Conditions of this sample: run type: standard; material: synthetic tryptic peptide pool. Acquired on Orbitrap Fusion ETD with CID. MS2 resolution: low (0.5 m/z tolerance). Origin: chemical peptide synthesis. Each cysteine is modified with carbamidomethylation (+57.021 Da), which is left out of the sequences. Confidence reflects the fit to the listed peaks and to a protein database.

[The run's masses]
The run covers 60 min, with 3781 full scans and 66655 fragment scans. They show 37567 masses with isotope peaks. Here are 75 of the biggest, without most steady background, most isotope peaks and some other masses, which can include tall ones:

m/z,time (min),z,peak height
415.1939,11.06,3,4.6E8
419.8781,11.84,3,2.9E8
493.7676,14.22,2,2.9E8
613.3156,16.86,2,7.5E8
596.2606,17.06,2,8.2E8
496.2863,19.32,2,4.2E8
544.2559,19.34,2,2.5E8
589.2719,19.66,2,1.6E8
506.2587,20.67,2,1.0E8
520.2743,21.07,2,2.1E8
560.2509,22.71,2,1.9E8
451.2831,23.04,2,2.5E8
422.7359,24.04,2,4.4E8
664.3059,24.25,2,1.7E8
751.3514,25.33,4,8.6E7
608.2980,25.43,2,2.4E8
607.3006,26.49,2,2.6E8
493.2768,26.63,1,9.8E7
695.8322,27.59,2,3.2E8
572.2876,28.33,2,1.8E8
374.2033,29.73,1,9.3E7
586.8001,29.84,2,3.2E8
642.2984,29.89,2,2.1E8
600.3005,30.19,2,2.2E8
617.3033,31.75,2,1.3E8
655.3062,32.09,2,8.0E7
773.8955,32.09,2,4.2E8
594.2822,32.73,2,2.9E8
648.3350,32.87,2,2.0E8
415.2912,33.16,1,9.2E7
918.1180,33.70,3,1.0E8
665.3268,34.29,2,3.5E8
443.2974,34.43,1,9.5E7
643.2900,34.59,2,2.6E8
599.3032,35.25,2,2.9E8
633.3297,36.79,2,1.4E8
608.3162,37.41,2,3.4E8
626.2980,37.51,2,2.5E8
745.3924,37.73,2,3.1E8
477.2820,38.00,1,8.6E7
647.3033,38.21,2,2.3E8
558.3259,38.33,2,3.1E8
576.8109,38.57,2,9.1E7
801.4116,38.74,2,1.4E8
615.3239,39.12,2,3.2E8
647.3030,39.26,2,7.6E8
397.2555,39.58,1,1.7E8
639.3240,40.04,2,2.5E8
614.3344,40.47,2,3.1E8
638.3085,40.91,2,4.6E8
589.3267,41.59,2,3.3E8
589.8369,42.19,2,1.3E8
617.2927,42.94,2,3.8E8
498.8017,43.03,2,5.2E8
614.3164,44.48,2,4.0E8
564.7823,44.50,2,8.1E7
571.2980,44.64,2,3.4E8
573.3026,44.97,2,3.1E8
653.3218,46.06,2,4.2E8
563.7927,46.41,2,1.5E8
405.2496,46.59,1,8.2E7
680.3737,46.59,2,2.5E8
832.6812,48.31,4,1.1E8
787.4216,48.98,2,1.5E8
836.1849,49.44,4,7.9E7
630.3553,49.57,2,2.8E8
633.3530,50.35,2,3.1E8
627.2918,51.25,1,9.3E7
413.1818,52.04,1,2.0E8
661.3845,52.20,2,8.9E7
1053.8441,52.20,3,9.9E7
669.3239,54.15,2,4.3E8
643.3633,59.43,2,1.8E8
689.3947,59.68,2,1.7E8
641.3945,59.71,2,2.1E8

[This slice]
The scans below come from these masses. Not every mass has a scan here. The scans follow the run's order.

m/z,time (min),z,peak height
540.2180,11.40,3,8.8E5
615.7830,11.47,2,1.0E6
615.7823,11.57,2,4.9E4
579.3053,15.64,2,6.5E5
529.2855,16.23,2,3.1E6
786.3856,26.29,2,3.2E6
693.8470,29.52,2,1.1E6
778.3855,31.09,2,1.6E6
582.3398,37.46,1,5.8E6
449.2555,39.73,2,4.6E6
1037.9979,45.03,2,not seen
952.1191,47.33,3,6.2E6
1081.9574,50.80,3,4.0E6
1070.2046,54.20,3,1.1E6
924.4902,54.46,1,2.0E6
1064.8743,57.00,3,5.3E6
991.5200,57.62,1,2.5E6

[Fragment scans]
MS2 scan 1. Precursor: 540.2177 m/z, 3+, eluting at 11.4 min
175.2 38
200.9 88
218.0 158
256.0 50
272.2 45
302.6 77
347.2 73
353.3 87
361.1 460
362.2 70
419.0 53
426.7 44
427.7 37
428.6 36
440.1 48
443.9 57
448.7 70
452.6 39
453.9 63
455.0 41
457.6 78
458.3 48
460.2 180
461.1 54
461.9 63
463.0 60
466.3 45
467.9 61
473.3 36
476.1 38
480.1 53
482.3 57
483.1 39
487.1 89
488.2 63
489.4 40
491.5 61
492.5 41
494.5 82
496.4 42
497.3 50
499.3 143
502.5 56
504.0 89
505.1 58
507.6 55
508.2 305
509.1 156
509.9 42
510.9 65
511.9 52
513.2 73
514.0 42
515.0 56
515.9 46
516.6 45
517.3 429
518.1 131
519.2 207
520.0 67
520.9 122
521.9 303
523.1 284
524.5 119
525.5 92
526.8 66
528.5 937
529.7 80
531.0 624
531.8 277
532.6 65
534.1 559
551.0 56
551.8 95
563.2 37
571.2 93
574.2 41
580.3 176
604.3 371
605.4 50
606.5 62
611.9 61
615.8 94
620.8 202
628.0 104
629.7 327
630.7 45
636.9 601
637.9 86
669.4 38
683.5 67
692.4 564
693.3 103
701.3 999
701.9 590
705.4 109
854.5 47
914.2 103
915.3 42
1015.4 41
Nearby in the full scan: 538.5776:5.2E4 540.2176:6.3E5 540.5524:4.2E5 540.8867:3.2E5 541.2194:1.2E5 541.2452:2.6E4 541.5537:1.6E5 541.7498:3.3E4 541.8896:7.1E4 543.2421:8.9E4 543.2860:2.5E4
Ranking:
1) GCEGDHEETSGVGER (firm)
What each peak is:
y1	175.2
b2	218.0
y7 2+	353.3
y3	361.1
y3 13C	362.2
b8 2+	457.6
y4	460.2
y4 13C	461.1
y9 2+	482.3
b9-H2O 2+ or y5-H2O	499.3
b9 2+	508.2
y5	517.3
y5 13C	518.1
b5	519.2
b10 2+	551.8
b11-H2O 2+	571.2
b11 2+	580.3
y6	604.3
y6 13C	605.4
b12-H2O 2+	620.8
b12 2+	629.7
y12 2+	636.9
y13 2+	701.3
y7	705.4
b8	914.2
b8 13C	915.3

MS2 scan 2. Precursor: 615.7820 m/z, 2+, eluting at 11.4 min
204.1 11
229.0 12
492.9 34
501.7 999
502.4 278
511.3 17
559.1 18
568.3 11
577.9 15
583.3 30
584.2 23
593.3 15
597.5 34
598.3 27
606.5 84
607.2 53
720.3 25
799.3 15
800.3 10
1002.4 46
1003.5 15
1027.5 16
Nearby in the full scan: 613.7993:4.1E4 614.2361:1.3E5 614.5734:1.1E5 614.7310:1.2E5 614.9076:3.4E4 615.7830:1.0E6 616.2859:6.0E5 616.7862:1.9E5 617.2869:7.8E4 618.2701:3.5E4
Ranking:
1) LDPGQSQEGDGK (good)
What each peak is:
y2	204.1
y10-H2O 2+	492.9
y10 2+	501.7
b5	511.3
b6	598.3
precursor-H2O 2+	606.5
y7	720.3
y10	1002.4
y10 13C	1003.5
b10	1027.5

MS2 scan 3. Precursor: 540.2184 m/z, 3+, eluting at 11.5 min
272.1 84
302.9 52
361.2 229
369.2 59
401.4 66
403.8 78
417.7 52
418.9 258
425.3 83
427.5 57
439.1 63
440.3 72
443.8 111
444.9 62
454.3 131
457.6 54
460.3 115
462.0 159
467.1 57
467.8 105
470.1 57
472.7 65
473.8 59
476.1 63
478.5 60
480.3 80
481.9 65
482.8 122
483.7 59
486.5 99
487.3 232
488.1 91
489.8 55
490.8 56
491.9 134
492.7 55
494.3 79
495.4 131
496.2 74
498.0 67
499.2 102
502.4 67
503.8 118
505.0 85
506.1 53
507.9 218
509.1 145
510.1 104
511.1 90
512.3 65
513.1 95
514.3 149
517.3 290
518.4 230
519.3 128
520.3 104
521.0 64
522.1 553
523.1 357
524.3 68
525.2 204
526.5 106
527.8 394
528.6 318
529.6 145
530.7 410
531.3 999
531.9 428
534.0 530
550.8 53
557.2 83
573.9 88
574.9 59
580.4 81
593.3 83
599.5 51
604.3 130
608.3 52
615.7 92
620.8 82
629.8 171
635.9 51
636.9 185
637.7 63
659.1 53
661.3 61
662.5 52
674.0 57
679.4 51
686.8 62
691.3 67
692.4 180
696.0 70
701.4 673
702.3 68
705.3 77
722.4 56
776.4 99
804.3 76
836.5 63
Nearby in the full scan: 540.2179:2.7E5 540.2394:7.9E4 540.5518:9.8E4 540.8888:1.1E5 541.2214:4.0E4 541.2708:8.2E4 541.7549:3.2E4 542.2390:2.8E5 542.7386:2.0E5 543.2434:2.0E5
Same precursor as scan 1 and at about the same time. The peaks in common include that scan's b12 2+, y3, y4, y5, y6, y7, y12 2+ and y13 2+.
Ranking:
1) GCEGDHEETSGVGER (firm)
What each peak is:
y3	361.2
y4	460.3
y5	517.3
b11 2+	580.4
y6	604.3
b12 2+	629.8
y12 2+	636.9
y13 2+	701.4
y7	705.3

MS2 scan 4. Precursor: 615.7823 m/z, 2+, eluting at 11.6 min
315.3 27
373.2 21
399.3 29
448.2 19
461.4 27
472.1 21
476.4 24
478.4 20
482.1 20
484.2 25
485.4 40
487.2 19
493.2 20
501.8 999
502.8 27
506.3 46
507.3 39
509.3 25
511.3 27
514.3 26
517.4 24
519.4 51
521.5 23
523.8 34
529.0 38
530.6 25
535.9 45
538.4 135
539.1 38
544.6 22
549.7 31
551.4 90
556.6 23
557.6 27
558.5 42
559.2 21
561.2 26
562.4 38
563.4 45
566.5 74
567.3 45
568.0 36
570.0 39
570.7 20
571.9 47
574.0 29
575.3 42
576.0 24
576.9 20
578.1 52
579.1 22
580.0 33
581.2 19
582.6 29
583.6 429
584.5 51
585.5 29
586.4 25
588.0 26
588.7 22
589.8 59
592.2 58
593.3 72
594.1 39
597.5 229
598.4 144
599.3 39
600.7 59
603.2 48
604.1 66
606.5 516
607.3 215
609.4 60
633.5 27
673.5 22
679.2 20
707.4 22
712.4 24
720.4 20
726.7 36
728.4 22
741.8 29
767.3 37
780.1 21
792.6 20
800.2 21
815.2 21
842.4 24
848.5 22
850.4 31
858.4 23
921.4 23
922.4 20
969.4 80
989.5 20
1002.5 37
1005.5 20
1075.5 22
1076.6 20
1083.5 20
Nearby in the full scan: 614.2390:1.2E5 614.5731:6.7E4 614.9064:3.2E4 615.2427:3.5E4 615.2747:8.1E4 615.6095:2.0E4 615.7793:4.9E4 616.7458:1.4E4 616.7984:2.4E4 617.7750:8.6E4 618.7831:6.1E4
The same precursor as scan 2 and at about the same time. The peaks in common include that scan's b5, y7, y10 and y10 2+.
Ranking:
1) LDPGQSQEGDGK (good)
What each peak is:
y10 2+	501.8
b5	511.3
precursor-H2O 2+	606.5
y7	720.4
y10	1002.5

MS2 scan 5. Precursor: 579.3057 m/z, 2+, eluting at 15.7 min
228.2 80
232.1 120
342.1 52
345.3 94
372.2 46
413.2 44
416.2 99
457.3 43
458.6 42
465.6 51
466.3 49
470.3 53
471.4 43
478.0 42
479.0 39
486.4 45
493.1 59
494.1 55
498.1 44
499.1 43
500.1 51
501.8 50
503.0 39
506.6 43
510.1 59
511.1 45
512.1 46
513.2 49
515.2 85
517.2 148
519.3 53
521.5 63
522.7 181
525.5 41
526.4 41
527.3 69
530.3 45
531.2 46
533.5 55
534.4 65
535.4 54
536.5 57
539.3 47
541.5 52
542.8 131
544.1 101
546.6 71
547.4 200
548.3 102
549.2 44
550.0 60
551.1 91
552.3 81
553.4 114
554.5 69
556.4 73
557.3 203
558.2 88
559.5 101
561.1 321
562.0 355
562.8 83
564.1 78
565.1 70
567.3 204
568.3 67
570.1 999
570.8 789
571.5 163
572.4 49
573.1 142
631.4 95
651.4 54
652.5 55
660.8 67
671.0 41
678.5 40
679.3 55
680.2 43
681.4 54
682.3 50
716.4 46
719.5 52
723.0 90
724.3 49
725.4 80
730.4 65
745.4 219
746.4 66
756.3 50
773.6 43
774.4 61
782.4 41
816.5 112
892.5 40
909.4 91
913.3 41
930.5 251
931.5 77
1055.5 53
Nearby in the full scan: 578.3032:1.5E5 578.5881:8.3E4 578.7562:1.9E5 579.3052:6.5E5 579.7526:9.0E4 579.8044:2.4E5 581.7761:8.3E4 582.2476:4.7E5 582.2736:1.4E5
Ranking:
1) INNANNTALGR (firm)
What each peak is:
b2	228.2
y2	232.1
b3	342.1
y3	345.3
b4	413.2
y4	416.2
y5	517.2
y10 2+	522.7
b5	527.3
precursor-H2O 2+	570.1
y6	631.4
b7-H2O	724.3
b7-NH3	725.4
y7	745.4
y7 13C	746.4
y8	816.5
b9-NH3	909.4
y9	930.5
y9 13C	931.5

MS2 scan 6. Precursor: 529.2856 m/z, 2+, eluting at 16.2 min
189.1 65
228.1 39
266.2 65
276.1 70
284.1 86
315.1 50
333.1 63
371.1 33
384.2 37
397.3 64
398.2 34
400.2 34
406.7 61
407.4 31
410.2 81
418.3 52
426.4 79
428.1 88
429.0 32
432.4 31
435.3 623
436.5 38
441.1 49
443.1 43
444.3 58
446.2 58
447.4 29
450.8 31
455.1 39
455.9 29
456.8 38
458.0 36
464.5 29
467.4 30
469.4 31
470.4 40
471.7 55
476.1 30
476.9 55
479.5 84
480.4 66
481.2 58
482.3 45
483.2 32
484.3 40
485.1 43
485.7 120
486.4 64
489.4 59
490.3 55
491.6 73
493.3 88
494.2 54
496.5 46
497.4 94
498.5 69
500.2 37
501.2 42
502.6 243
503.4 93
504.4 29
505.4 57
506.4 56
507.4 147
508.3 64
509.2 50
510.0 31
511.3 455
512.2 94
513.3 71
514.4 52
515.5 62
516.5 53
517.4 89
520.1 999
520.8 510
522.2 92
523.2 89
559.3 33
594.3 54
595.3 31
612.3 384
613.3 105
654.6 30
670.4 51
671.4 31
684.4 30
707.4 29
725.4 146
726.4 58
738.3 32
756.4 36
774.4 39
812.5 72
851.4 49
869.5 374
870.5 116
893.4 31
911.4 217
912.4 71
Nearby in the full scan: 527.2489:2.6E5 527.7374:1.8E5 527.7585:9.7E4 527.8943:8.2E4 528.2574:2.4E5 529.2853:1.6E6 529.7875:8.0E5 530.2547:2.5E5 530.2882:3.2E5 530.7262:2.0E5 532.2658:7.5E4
Ranking:
1) STGSLSQLHK (firm)
What each peak is:
b2	189.1
b3-H2O	228.1
y2-H2O	266.2
y2	284.1
b4-H2O	315.1
b4	333.1
y3	397.3
b5-H2O	428.1
b5-H2O 13C	429.0
y8 2+	435.3
b5	446.2
y9 2+	485.7
precursor-H2O 2+	520.1
y5-H2O	594.3
y5	612.3
y5 13C	613.3
y6-H2O	707.4
y6	725.4
y6 13C	726.4
b8-H2O	756.4
b8	774.4
y7	812.5
y8-H2O	851.4
y8	869.5
y8 13C	870.5
b9-H2O	893.4
b9	911.4
b9 13C	912.4

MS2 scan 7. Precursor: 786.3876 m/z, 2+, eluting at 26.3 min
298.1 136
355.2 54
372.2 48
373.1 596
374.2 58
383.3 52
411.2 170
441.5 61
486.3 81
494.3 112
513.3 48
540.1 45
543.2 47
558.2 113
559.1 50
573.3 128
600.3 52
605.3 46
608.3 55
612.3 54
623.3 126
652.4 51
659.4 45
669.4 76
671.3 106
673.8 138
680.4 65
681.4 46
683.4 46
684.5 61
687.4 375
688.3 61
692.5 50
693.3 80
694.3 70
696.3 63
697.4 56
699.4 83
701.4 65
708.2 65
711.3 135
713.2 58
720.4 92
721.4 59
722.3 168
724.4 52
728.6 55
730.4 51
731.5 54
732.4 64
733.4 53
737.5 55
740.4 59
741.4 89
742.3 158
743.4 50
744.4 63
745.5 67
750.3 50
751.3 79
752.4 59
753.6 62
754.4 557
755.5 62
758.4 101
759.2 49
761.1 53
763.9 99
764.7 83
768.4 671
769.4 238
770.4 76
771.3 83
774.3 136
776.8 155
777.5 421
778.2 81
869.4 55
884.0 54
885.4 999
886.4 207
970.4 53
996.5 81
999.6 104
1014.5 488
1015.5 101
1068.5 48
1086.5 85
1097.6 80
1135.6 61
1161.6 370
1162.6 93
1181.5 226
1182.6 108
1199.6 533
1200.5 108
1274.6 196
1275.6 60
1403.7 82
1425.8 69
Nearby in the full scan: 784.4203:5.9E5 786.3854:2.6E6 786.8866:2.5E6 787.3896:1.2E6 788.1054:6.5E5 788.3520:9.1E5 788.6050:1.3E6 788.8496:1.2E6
Ranking:
1) PAELM(ox)EPSQSLPEK (firm)
What each peak is:
b3	298.1
y3-H2O	355.2
y3	373.1
y3 13C	374.2
a4	383.3
b4	411.2
y4	486.3
b5	558.2
b5 13C	559.1
y5	573.3
a6	659.4
b6-H2O	669.4
y6-H2O	683.4
b6	687.4
b6 13C	688.3
y6	701.4
y7-NH3	771.3
precursor-H2O 2+	777.5
y8	885.4
y8 13C	886.4
y9-H2O	996.5
b9	999.6
y9	1014.5
y9 13C	1015.5
b10-H2O	1068.5
b10	1086.5
y10	1161.6
y10 13C	1162.6
b11-H2O	1181.5
b11	1199.6
b11 13C	1200.5
y11	1274.6
y11 13C	1275.6
y12	1403.7
b13	1425.8

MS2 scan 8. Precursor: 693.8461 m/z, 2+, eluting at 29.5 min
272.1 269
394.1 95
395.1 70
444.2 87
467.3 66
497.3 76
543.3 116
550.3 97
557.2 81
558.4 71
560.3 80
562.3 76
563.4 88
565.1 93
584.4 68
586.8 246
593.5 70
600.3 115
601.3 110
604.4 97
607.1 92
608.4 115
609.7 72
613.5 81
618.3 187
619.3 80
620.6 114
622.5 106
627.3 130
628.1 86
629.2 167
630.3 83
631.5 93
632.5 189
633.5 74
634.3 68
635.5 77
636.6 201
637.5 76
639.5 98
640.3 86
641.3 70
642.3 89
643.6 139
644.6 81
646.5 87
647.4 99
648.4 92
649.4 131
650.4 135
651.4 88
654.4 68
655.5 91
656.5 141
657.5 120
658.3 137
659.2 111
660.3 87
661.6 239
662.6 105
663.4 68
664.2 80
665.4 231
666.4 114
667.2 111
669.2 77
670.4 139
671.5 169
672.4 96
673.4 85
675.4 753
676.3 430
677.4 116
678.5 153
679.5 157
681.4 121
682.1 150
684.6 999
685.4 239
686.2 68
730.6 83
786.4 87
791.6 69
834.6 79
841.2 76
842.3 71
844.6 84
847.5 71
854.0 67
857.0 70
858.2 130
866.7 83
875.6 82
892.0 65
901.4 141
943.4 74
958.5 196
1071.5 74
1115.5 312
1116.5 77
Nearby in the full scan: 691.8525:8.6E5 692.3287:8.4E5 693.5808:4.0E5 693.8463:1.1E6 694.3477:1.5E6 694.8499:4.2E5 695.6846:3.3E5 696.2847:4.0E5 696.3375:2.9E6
Ranking:
1) TLTIGDGGEVGDPR (firm)
What each peak is:
y2	272.1
y4	444.2
y5	543.3
y12 2+	586.8
b6	601.3
y6-H2O	654.4
b7	658.3
precursor-H2O 2+	684.6
y8	786.4
y9	901.4
b10	943.4
y10	958.5
y11	1071.5
b12	1115.5
b12 13C	1116.5

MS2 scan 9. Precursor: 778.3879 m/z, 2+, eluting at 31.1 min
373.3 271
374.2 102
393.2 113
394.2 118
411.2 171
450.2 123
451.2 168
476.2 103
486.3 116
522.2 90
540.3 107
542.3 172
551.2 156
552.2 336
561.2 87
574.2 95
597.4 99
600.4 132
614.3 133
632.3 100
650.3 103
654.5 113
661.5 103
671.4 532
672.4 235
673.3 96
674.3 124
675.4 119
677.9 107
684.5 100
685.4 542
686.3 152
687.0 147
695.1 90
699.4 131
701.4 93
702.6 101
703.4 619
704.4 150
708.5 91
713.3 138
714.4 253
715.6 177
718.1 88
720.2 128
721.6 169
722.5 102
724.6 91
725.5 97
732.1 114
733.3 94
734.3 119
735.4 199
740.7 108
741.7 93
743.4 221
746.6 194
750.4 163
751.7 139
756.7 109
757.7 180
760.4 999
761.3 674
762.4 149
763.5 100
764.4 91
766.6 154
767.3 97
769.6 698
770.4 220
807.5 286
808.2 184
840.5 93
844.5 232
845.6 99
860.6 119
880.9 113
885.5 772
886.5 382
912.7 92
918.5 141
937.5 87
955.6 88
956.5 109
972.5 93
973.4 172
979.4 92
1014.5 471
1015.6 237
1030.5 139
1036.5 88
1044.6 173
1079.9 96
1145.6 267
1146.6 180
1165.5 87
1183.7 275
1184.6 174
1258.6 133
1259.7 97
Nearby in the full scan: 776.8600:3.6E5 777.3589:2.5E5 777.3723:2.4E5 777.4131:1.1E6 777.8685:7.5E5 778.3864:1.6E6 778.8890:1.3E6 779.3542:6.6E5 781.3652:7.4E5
Against scan 7, the neutral mass is about 16.00 Da lighter. Shared peaks include scan 7's b4, y3, y4, y6, y8 and y9. Shifted by that mass: scan 7's b5 to 542.3, b6 to 671.4, b11 to 1183.7, y10 to 1145.6, y11 to 1258.6.
Ranking:
1) PAELMEPSQSLPEK (firm)
What each peak is:
y3	373.3
b4-H2O	393.2
b4	411.2
y4	486.3
b5	542.3
b6	671.4
b6 13C	672.4
y6	701.4
b7-H2O	750.4
precursor-H2O 2+	769.6
y8	885.5
y8 13C	886.5
y9	1014.5
y9 13C	1015.6
y10	1145.6
y10 13C	1146.6
b11-H2O	1165.5
b11	1183.7
b11 13C	1184.6
y11	1258.6
y11 13C	1259.7

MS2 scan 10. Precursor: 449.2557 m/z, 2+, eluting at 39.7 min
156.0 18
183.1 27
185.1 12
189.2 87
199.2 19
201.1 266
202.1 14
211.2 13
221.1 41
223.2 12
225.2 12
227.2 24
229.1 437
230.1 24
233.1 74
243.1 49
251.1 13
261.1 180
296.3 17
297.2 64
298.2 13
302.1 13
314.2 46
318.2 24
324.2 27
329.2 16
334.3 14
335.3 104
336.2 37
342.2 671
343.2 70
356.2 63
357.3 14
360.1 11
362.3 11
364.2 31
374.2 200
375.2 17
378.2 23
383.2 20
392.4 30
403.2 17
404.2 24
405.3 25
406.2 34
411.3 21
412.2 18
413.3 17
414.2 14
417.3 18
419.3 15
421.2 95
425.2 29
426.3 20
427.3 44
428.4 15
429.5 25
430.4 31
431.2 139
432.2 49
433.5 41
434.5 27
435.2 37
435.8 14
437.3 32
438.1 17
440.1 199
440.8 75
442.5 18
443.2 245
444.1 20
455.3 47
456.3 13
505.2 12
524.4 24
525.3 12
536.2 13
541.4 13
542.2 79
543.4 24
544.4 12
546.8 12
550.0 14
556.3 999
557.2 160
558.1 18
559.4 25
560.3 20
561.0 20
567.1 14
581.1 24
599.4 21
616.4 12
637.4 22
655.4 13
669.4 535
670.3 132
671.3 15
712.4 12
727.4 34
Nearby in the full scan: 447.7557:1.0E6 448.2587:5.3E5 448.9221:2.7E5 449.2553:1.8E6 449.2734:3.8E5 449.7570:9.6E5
Ranking:
1) DLIISISH (firm)
What each peak is:
a2	201.1
b2	229.1
y2	243.1
a3	314.2
b3-H2O	324.2
y6 2+	335.3
b3	342.2
y3	356.2
y3 13C	357.3
y4-H2O	425.2
a4	427.3
b4-H2O	437.3
precursor-H2O 2+	440.1
y4	443.2
y4 13C	444.1
b4	455.3
b4 13C	456.3
b5-H2O	524.4
b5	542.2
b5 13C	543.4
y5	556.3
y5 13C	557.2
b6-H2O	637.4
y6	669.4
y6 13C	670.3

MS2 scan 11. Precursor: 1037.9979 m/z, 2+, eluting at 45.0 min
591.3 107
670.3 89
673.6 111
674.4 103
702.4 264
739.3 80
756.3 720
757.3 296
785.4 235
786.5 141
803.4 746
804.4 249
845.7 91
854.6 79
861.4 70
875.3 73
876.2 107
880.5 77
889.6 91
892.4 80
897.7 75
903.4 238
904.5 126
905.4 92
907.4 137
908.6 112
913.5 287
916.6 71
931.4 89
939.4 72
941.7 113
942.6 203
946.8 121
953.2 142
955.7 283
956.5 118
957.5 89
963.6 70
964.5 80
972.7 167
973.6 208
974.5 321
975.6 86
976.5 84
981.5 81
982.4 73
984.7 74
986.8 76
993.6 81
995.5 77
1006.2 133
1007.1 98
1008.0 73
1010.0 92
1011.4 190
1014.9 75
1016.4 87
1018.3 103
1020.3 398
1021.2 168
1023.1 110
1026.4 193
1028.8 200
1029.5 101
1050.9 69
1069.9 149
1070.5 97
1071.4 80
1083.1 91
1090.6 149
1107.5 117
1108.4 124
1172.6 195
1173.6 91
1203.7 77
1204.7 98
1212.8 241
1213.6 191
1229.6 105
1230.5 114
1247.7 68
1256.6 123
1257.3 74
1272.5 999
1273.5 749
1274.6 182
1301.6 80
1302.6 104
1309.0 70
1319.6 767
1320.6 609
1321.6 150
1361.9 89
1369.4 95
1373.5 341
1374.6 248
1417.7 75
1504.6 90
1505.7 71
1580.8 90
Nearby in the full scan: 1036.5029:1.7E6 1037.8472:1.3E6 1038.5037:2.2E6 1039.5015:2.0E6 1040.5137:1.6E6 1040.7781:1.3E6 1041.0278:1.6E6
Ranking:
1) LKESLMTPGSGAFPYQSDF (firm)
What each peak is:
b6	702.4
y6-NH3	739.3
y6	756.3
y6 13C	757.3
b7-H2O	785.4
b7	803.4
b7 13C	804.4
b16 2+	854.6
y7	903.4
y7 13C	904.5
b9-H2O	939.4
y8	974.5
y8 13C	975.6
y18 2+	981.5
b10-H2O	1026.4
b12	1172.6
b12 13C	1173.6
y12	1272.5
y12 13C	1273.5
b13-H2O	1301.6
b13-NH3	1302.6
b13	1319.6
b13 13C	1320.6
y13	1373.5
y13 13C	1374.6
y14	1504.6
y14 13C	1505.7

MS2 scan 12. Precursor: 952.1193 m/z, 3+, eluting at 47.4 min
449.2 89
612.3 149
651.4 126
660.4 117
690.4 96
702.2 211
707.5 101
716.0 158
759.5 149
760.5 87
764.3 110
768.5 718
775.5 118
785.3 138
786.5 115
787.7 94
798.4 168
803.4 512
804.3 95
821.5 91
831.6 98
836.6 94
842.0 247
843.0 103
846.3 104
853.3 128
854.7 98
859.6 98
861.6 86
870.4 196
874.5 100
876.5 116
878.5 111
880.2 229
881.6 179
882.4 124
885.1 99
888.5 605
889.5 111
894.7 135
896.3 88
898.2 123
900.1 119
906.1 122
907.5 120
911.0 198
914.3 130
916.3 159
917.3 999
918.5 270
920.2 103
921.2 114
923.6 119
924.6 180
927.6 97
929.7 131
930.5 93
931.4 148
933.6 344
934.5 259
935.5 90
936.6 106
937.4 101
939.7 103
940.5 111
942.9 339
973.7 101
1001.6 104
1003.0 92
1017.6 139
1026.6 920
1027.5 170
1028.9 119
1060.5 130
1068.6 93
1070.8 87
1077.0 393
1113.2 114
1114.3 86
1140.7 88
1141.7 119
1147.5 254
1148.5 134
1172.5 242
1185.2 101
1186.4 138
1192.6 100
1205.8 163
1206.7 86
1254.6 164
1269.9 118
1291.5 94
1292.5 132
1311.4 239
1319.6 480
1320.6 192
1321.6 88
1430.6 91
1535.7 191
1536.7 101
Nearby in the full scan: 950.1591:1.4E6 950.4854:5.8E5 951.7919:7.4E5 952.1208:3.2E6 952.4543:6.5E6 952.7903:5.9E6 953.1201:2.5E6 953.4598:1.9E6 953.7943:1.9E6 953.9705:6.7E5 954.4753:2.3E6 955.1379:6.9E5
Against scan 11, this peptide measures about 779.35 Da heavier. Recurring here: scan 11's b6, b7, b12, b13 and b16 2+. Moved by the same mass: scan 11's y6 to 1535.7 (y12 here).
Ranking:
1) LKESLMTPGSGAFPYQSDFWQHLQS (firm)
What each peak is:
y5	612.3
b13 2+	660.4
b6	702.2
y12 2+	768.5
b7-H2O	785.3
y6	798.4
b7	803.4
b7 13C	804.3
y13 2+	842.0
b16 2+	854.7
b17 2+	898.2
y15 2+	906.1
b24 3+	917.3
y18 2+	1026.6
b19 2+	1028.9
y8	1060.5
y19 2+	1077.0
y9	1147.5
y9 13C	1148.5
b12	1172.5
b22 2+	1254.6
b13	1319.6
b13 13C	1320.6
y12	1535.7
y12 13C	1536.7

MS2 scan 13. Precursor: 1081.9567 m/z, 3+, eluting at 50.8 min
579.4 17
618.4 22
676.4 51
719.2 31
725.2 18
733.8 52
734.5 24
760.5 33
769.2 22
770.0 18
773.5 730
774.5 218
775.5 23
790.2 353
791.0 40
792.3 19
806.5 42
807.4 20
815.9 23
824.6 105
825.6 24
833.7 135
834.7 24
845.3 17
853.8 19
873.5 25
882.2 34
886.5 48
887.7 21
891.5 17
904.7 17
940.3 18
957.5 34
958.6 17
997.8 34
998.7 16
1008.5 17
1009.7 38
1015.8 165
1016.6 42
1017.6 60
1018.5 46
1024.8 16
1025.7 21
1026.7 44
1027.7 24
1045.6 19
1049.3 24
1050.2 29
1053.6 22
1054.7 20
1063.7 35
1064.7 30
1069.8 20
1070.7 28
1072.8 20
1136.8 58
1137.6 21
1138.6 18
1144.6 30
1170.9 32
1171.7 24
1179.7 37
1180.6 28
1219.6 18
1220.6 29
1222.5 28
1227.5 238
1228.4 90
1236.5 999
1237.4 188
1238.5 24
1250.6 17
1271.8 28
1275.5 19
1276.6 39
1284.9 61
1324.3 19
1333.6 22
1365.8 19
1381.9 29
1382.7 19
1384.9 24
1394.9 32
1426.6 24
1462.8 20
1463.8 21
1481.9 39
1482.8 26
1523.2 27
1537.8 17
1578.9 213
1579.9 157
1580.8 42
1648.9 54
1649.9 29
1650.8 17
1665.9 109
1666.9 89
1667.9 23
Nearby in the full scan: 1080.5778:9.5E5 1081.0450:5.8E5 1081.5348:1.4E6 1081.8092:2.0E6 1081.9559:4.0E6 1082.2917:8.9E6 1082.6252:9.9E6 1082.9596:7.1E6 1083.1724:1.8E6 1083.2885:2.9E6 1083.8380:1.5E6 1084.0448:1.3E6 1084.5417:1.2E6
Ranking:
1) QAPPPIRPAPQVLATQPPLWQALPPPPPLR (firm)
What each peak is:
y6	676.4
y7	773.5
y7 13C	774.5
y14 2+	790.2
b16-H2O 2+	824.6
b16 2+	833.7
y8	886.5
y8 13C	887.7
y9	957.5
y9 13C	958.6
y28 3+	1015.8
b22 2+	1179.7
b23-H2O 2+	1227.5
b23 2+	1236.5
y11	1271.8
b13	1365.8
b26 2+	1381.9
y12	1384.9
y13	1481.9
y13 13C	1482.8
y14	1578.9
y14 13C	1579.9
b16-NH3	1648.9
b16-NH3 13C	1649.9
b16	1665.9
b16 13C	1666.9

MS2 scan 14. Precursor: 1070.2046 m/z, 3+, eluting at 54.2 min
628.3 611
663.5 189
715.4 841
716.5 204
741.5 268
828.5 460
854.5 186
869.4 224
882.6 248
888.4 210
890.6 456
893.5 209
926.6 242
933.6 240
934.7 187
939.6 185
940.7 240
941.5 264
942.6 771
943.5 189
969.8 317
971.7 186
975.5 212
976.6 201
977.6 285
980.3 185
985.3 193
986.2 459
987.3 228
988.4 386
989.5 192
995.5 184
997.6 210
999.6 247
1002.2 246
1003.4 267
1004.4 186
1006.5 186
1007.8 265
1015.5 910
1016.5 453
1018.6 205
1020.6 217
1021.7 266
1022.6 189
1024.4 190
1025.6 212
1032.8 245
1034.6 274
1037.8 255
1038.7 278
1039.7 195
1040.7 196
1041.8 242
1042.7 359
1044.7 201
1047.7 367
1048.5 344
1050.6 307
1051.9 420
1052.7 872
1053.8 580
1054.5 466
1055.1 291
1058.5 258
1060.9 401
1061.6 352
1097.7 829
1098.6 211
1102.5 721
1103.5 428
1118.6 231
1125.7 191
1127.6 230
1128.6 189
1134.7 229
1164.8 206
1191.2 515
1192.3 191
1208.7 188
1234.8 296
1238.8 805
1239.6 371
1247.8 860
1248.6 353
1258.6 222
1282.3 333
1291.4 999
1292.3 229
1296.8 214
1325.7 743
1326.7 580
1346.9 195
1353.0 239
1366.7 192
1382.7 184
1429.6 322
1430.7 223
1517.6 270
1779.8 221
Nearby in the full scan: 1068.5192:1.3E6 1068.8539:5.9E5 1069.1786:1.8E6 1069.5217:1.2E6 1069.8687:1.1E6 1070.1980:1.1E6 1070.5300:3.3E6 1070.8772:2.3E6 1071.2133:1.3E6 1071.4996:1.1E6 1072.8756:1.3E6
Ranking:
1) SYDAQTHLVPM(ox)VAPDELPTWILSPQDLR (good)
What each peak is:
y5	628.3
y11 2+	663.5
y6	715.4
y6 13C	716.5
y7	828.5
a8	888.4
y15 2+	890.6
b17-H2O 2+	933.6
y8	941.5
b17 2+	942.6
y17 2+	975.5
b9	1015.5
b9 13C	1016.5
y19 2+	1097.7
b20-H2O 2+	1125.7
y9	1127.6
y9 13C	1128.6
b20 2+	1134.7
b21 2+	1191.2
b22-H2O 2+	1238.8
b22 2+	1247.8
b23-H2O 2+	1282.3
b23 2+	1291.4
y11	1325.7
y11 13C	1326.7
b13	1429.6
b13 13C	1430.7

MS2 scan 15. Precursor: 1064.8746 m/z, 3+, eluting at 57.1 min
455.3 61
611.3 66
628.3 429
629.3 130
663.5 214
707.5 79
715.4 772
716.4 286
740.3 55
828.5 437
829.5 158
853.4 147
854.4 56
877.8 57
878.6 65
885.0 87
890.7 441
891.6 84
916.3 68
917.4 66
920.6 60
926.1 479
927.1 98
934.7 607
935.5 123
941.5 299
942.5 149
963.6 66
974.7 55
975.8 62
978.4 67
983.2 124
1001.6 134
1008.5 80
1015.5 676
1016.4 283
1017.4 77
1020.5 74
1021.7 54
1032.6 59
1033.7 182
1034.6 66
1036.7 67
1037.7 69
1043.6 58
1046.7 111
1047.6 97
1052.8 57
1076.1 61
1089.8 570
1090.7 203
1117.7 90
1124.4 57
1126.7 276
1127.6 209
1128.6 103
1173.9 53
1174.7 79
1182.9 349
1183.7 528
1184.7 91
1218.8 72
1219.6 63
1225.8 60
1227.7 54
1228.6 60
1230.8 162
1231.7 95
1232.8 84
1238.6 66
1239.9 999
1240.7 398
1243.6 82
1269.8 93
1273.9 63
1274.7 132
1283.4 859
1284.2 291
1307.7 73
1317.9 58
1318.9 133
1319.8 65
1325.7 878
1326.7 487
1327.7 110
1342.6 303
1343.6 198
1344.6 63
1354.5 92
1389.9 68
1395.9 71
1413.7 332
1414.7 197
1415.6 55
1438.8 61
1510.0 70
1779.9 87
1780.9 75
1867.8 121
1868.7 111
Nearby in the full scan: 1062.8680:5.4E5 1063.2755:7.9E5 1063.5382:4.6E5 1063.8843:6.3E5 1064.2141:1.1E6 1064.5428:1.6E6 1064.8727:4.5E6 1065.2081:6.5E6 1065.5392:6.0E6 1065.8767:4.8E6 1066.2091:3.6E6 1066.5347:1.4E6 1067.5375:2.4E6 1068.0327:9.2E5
Against scan 14, this peptide measures about 15.99 Da lighter. Shared peaks include that scan's y5, y6, y7, y8, y9, y11, y11 2+ and y15 2+. Moved by the same mass, divided by the ion's charge: that scan's b13 to 1413.7, b17 2+ to 934.7, b20 2+ to 1126.7, b21 2+ to 1182.9, b22 2+ to 1239.9.
Ranking:
1) SYDAQTHLVPMVAPDELPTWILSPQDLR (firm)
What each peak is:
y5-NH3	611.3
y5	628.3
y5 13C	629.3
y11 2+	663.5
b13 2+	707.5
y6	715.4
y6 13C	716.4
y7	828.5
y7 13C	829.5
y15 2+	890.7
b8	916.3
y16 2+	926.1
b17 2+	934.7
y8	941.5
y8 13C	942.5
b18 2+	983.2
b9	1015.5
b9 13C	1016.4
b19 2+	1033.7
y19 2+	1089.8
b20-H2O 2+	1117.7
b20 2+	1126.7
y9	1127.6
y9 13C	1128.6
b21 2+	1182.9
y10	1228.6
b22-H2O 2+	1230.8
b22 2+	1239.9
b11	1243.6
b23 2+	1283.4
y11-H2O	1307.7
y11	1325.7
y11 13C	1326.7
b12	1342.6
b12 13C	1343.6
b13	1413.7
b13 13C	1414.7
y12	1438.8
b27 2+	1510.0
y15	1779.9
y15 13C	1780.9
b17	1867.8
b17 13C	1868.7

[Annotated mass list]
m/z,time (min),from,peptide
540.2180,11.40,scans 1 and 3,GCEGDHEETSGVGER
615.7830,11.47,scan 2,LDPGQSQEGDGK
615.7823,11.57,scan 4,LDPGQSQEGDGK
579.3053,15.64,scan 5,INNANNTALGR
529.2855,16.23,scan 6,STGSLSQLHK
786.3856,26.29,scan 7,PAELM(ox)EPSQSLPEK
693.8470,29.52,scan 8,TLTIGDGGEVGDPR
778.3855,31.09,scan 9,PAELMEPSQSLPEK
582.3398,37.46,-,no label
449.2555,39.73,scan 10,DLIISISH
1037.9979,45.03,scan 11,LKESLMTPGSGAFPYQSDF
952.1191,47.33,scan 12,LKESLMTPGSGAFPYQSDFWQHLQS
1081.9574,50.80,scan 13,QAPPPIRPAPQVLATQPPLWQALPPPPPLR
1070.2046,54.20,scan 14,SYDAQTHLVPM(ox)VAPDELPTWILSPQDLR
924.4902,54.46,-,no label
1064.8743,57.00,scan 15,SYDAQTHLVPMVAPDELPTWILSPQDLR
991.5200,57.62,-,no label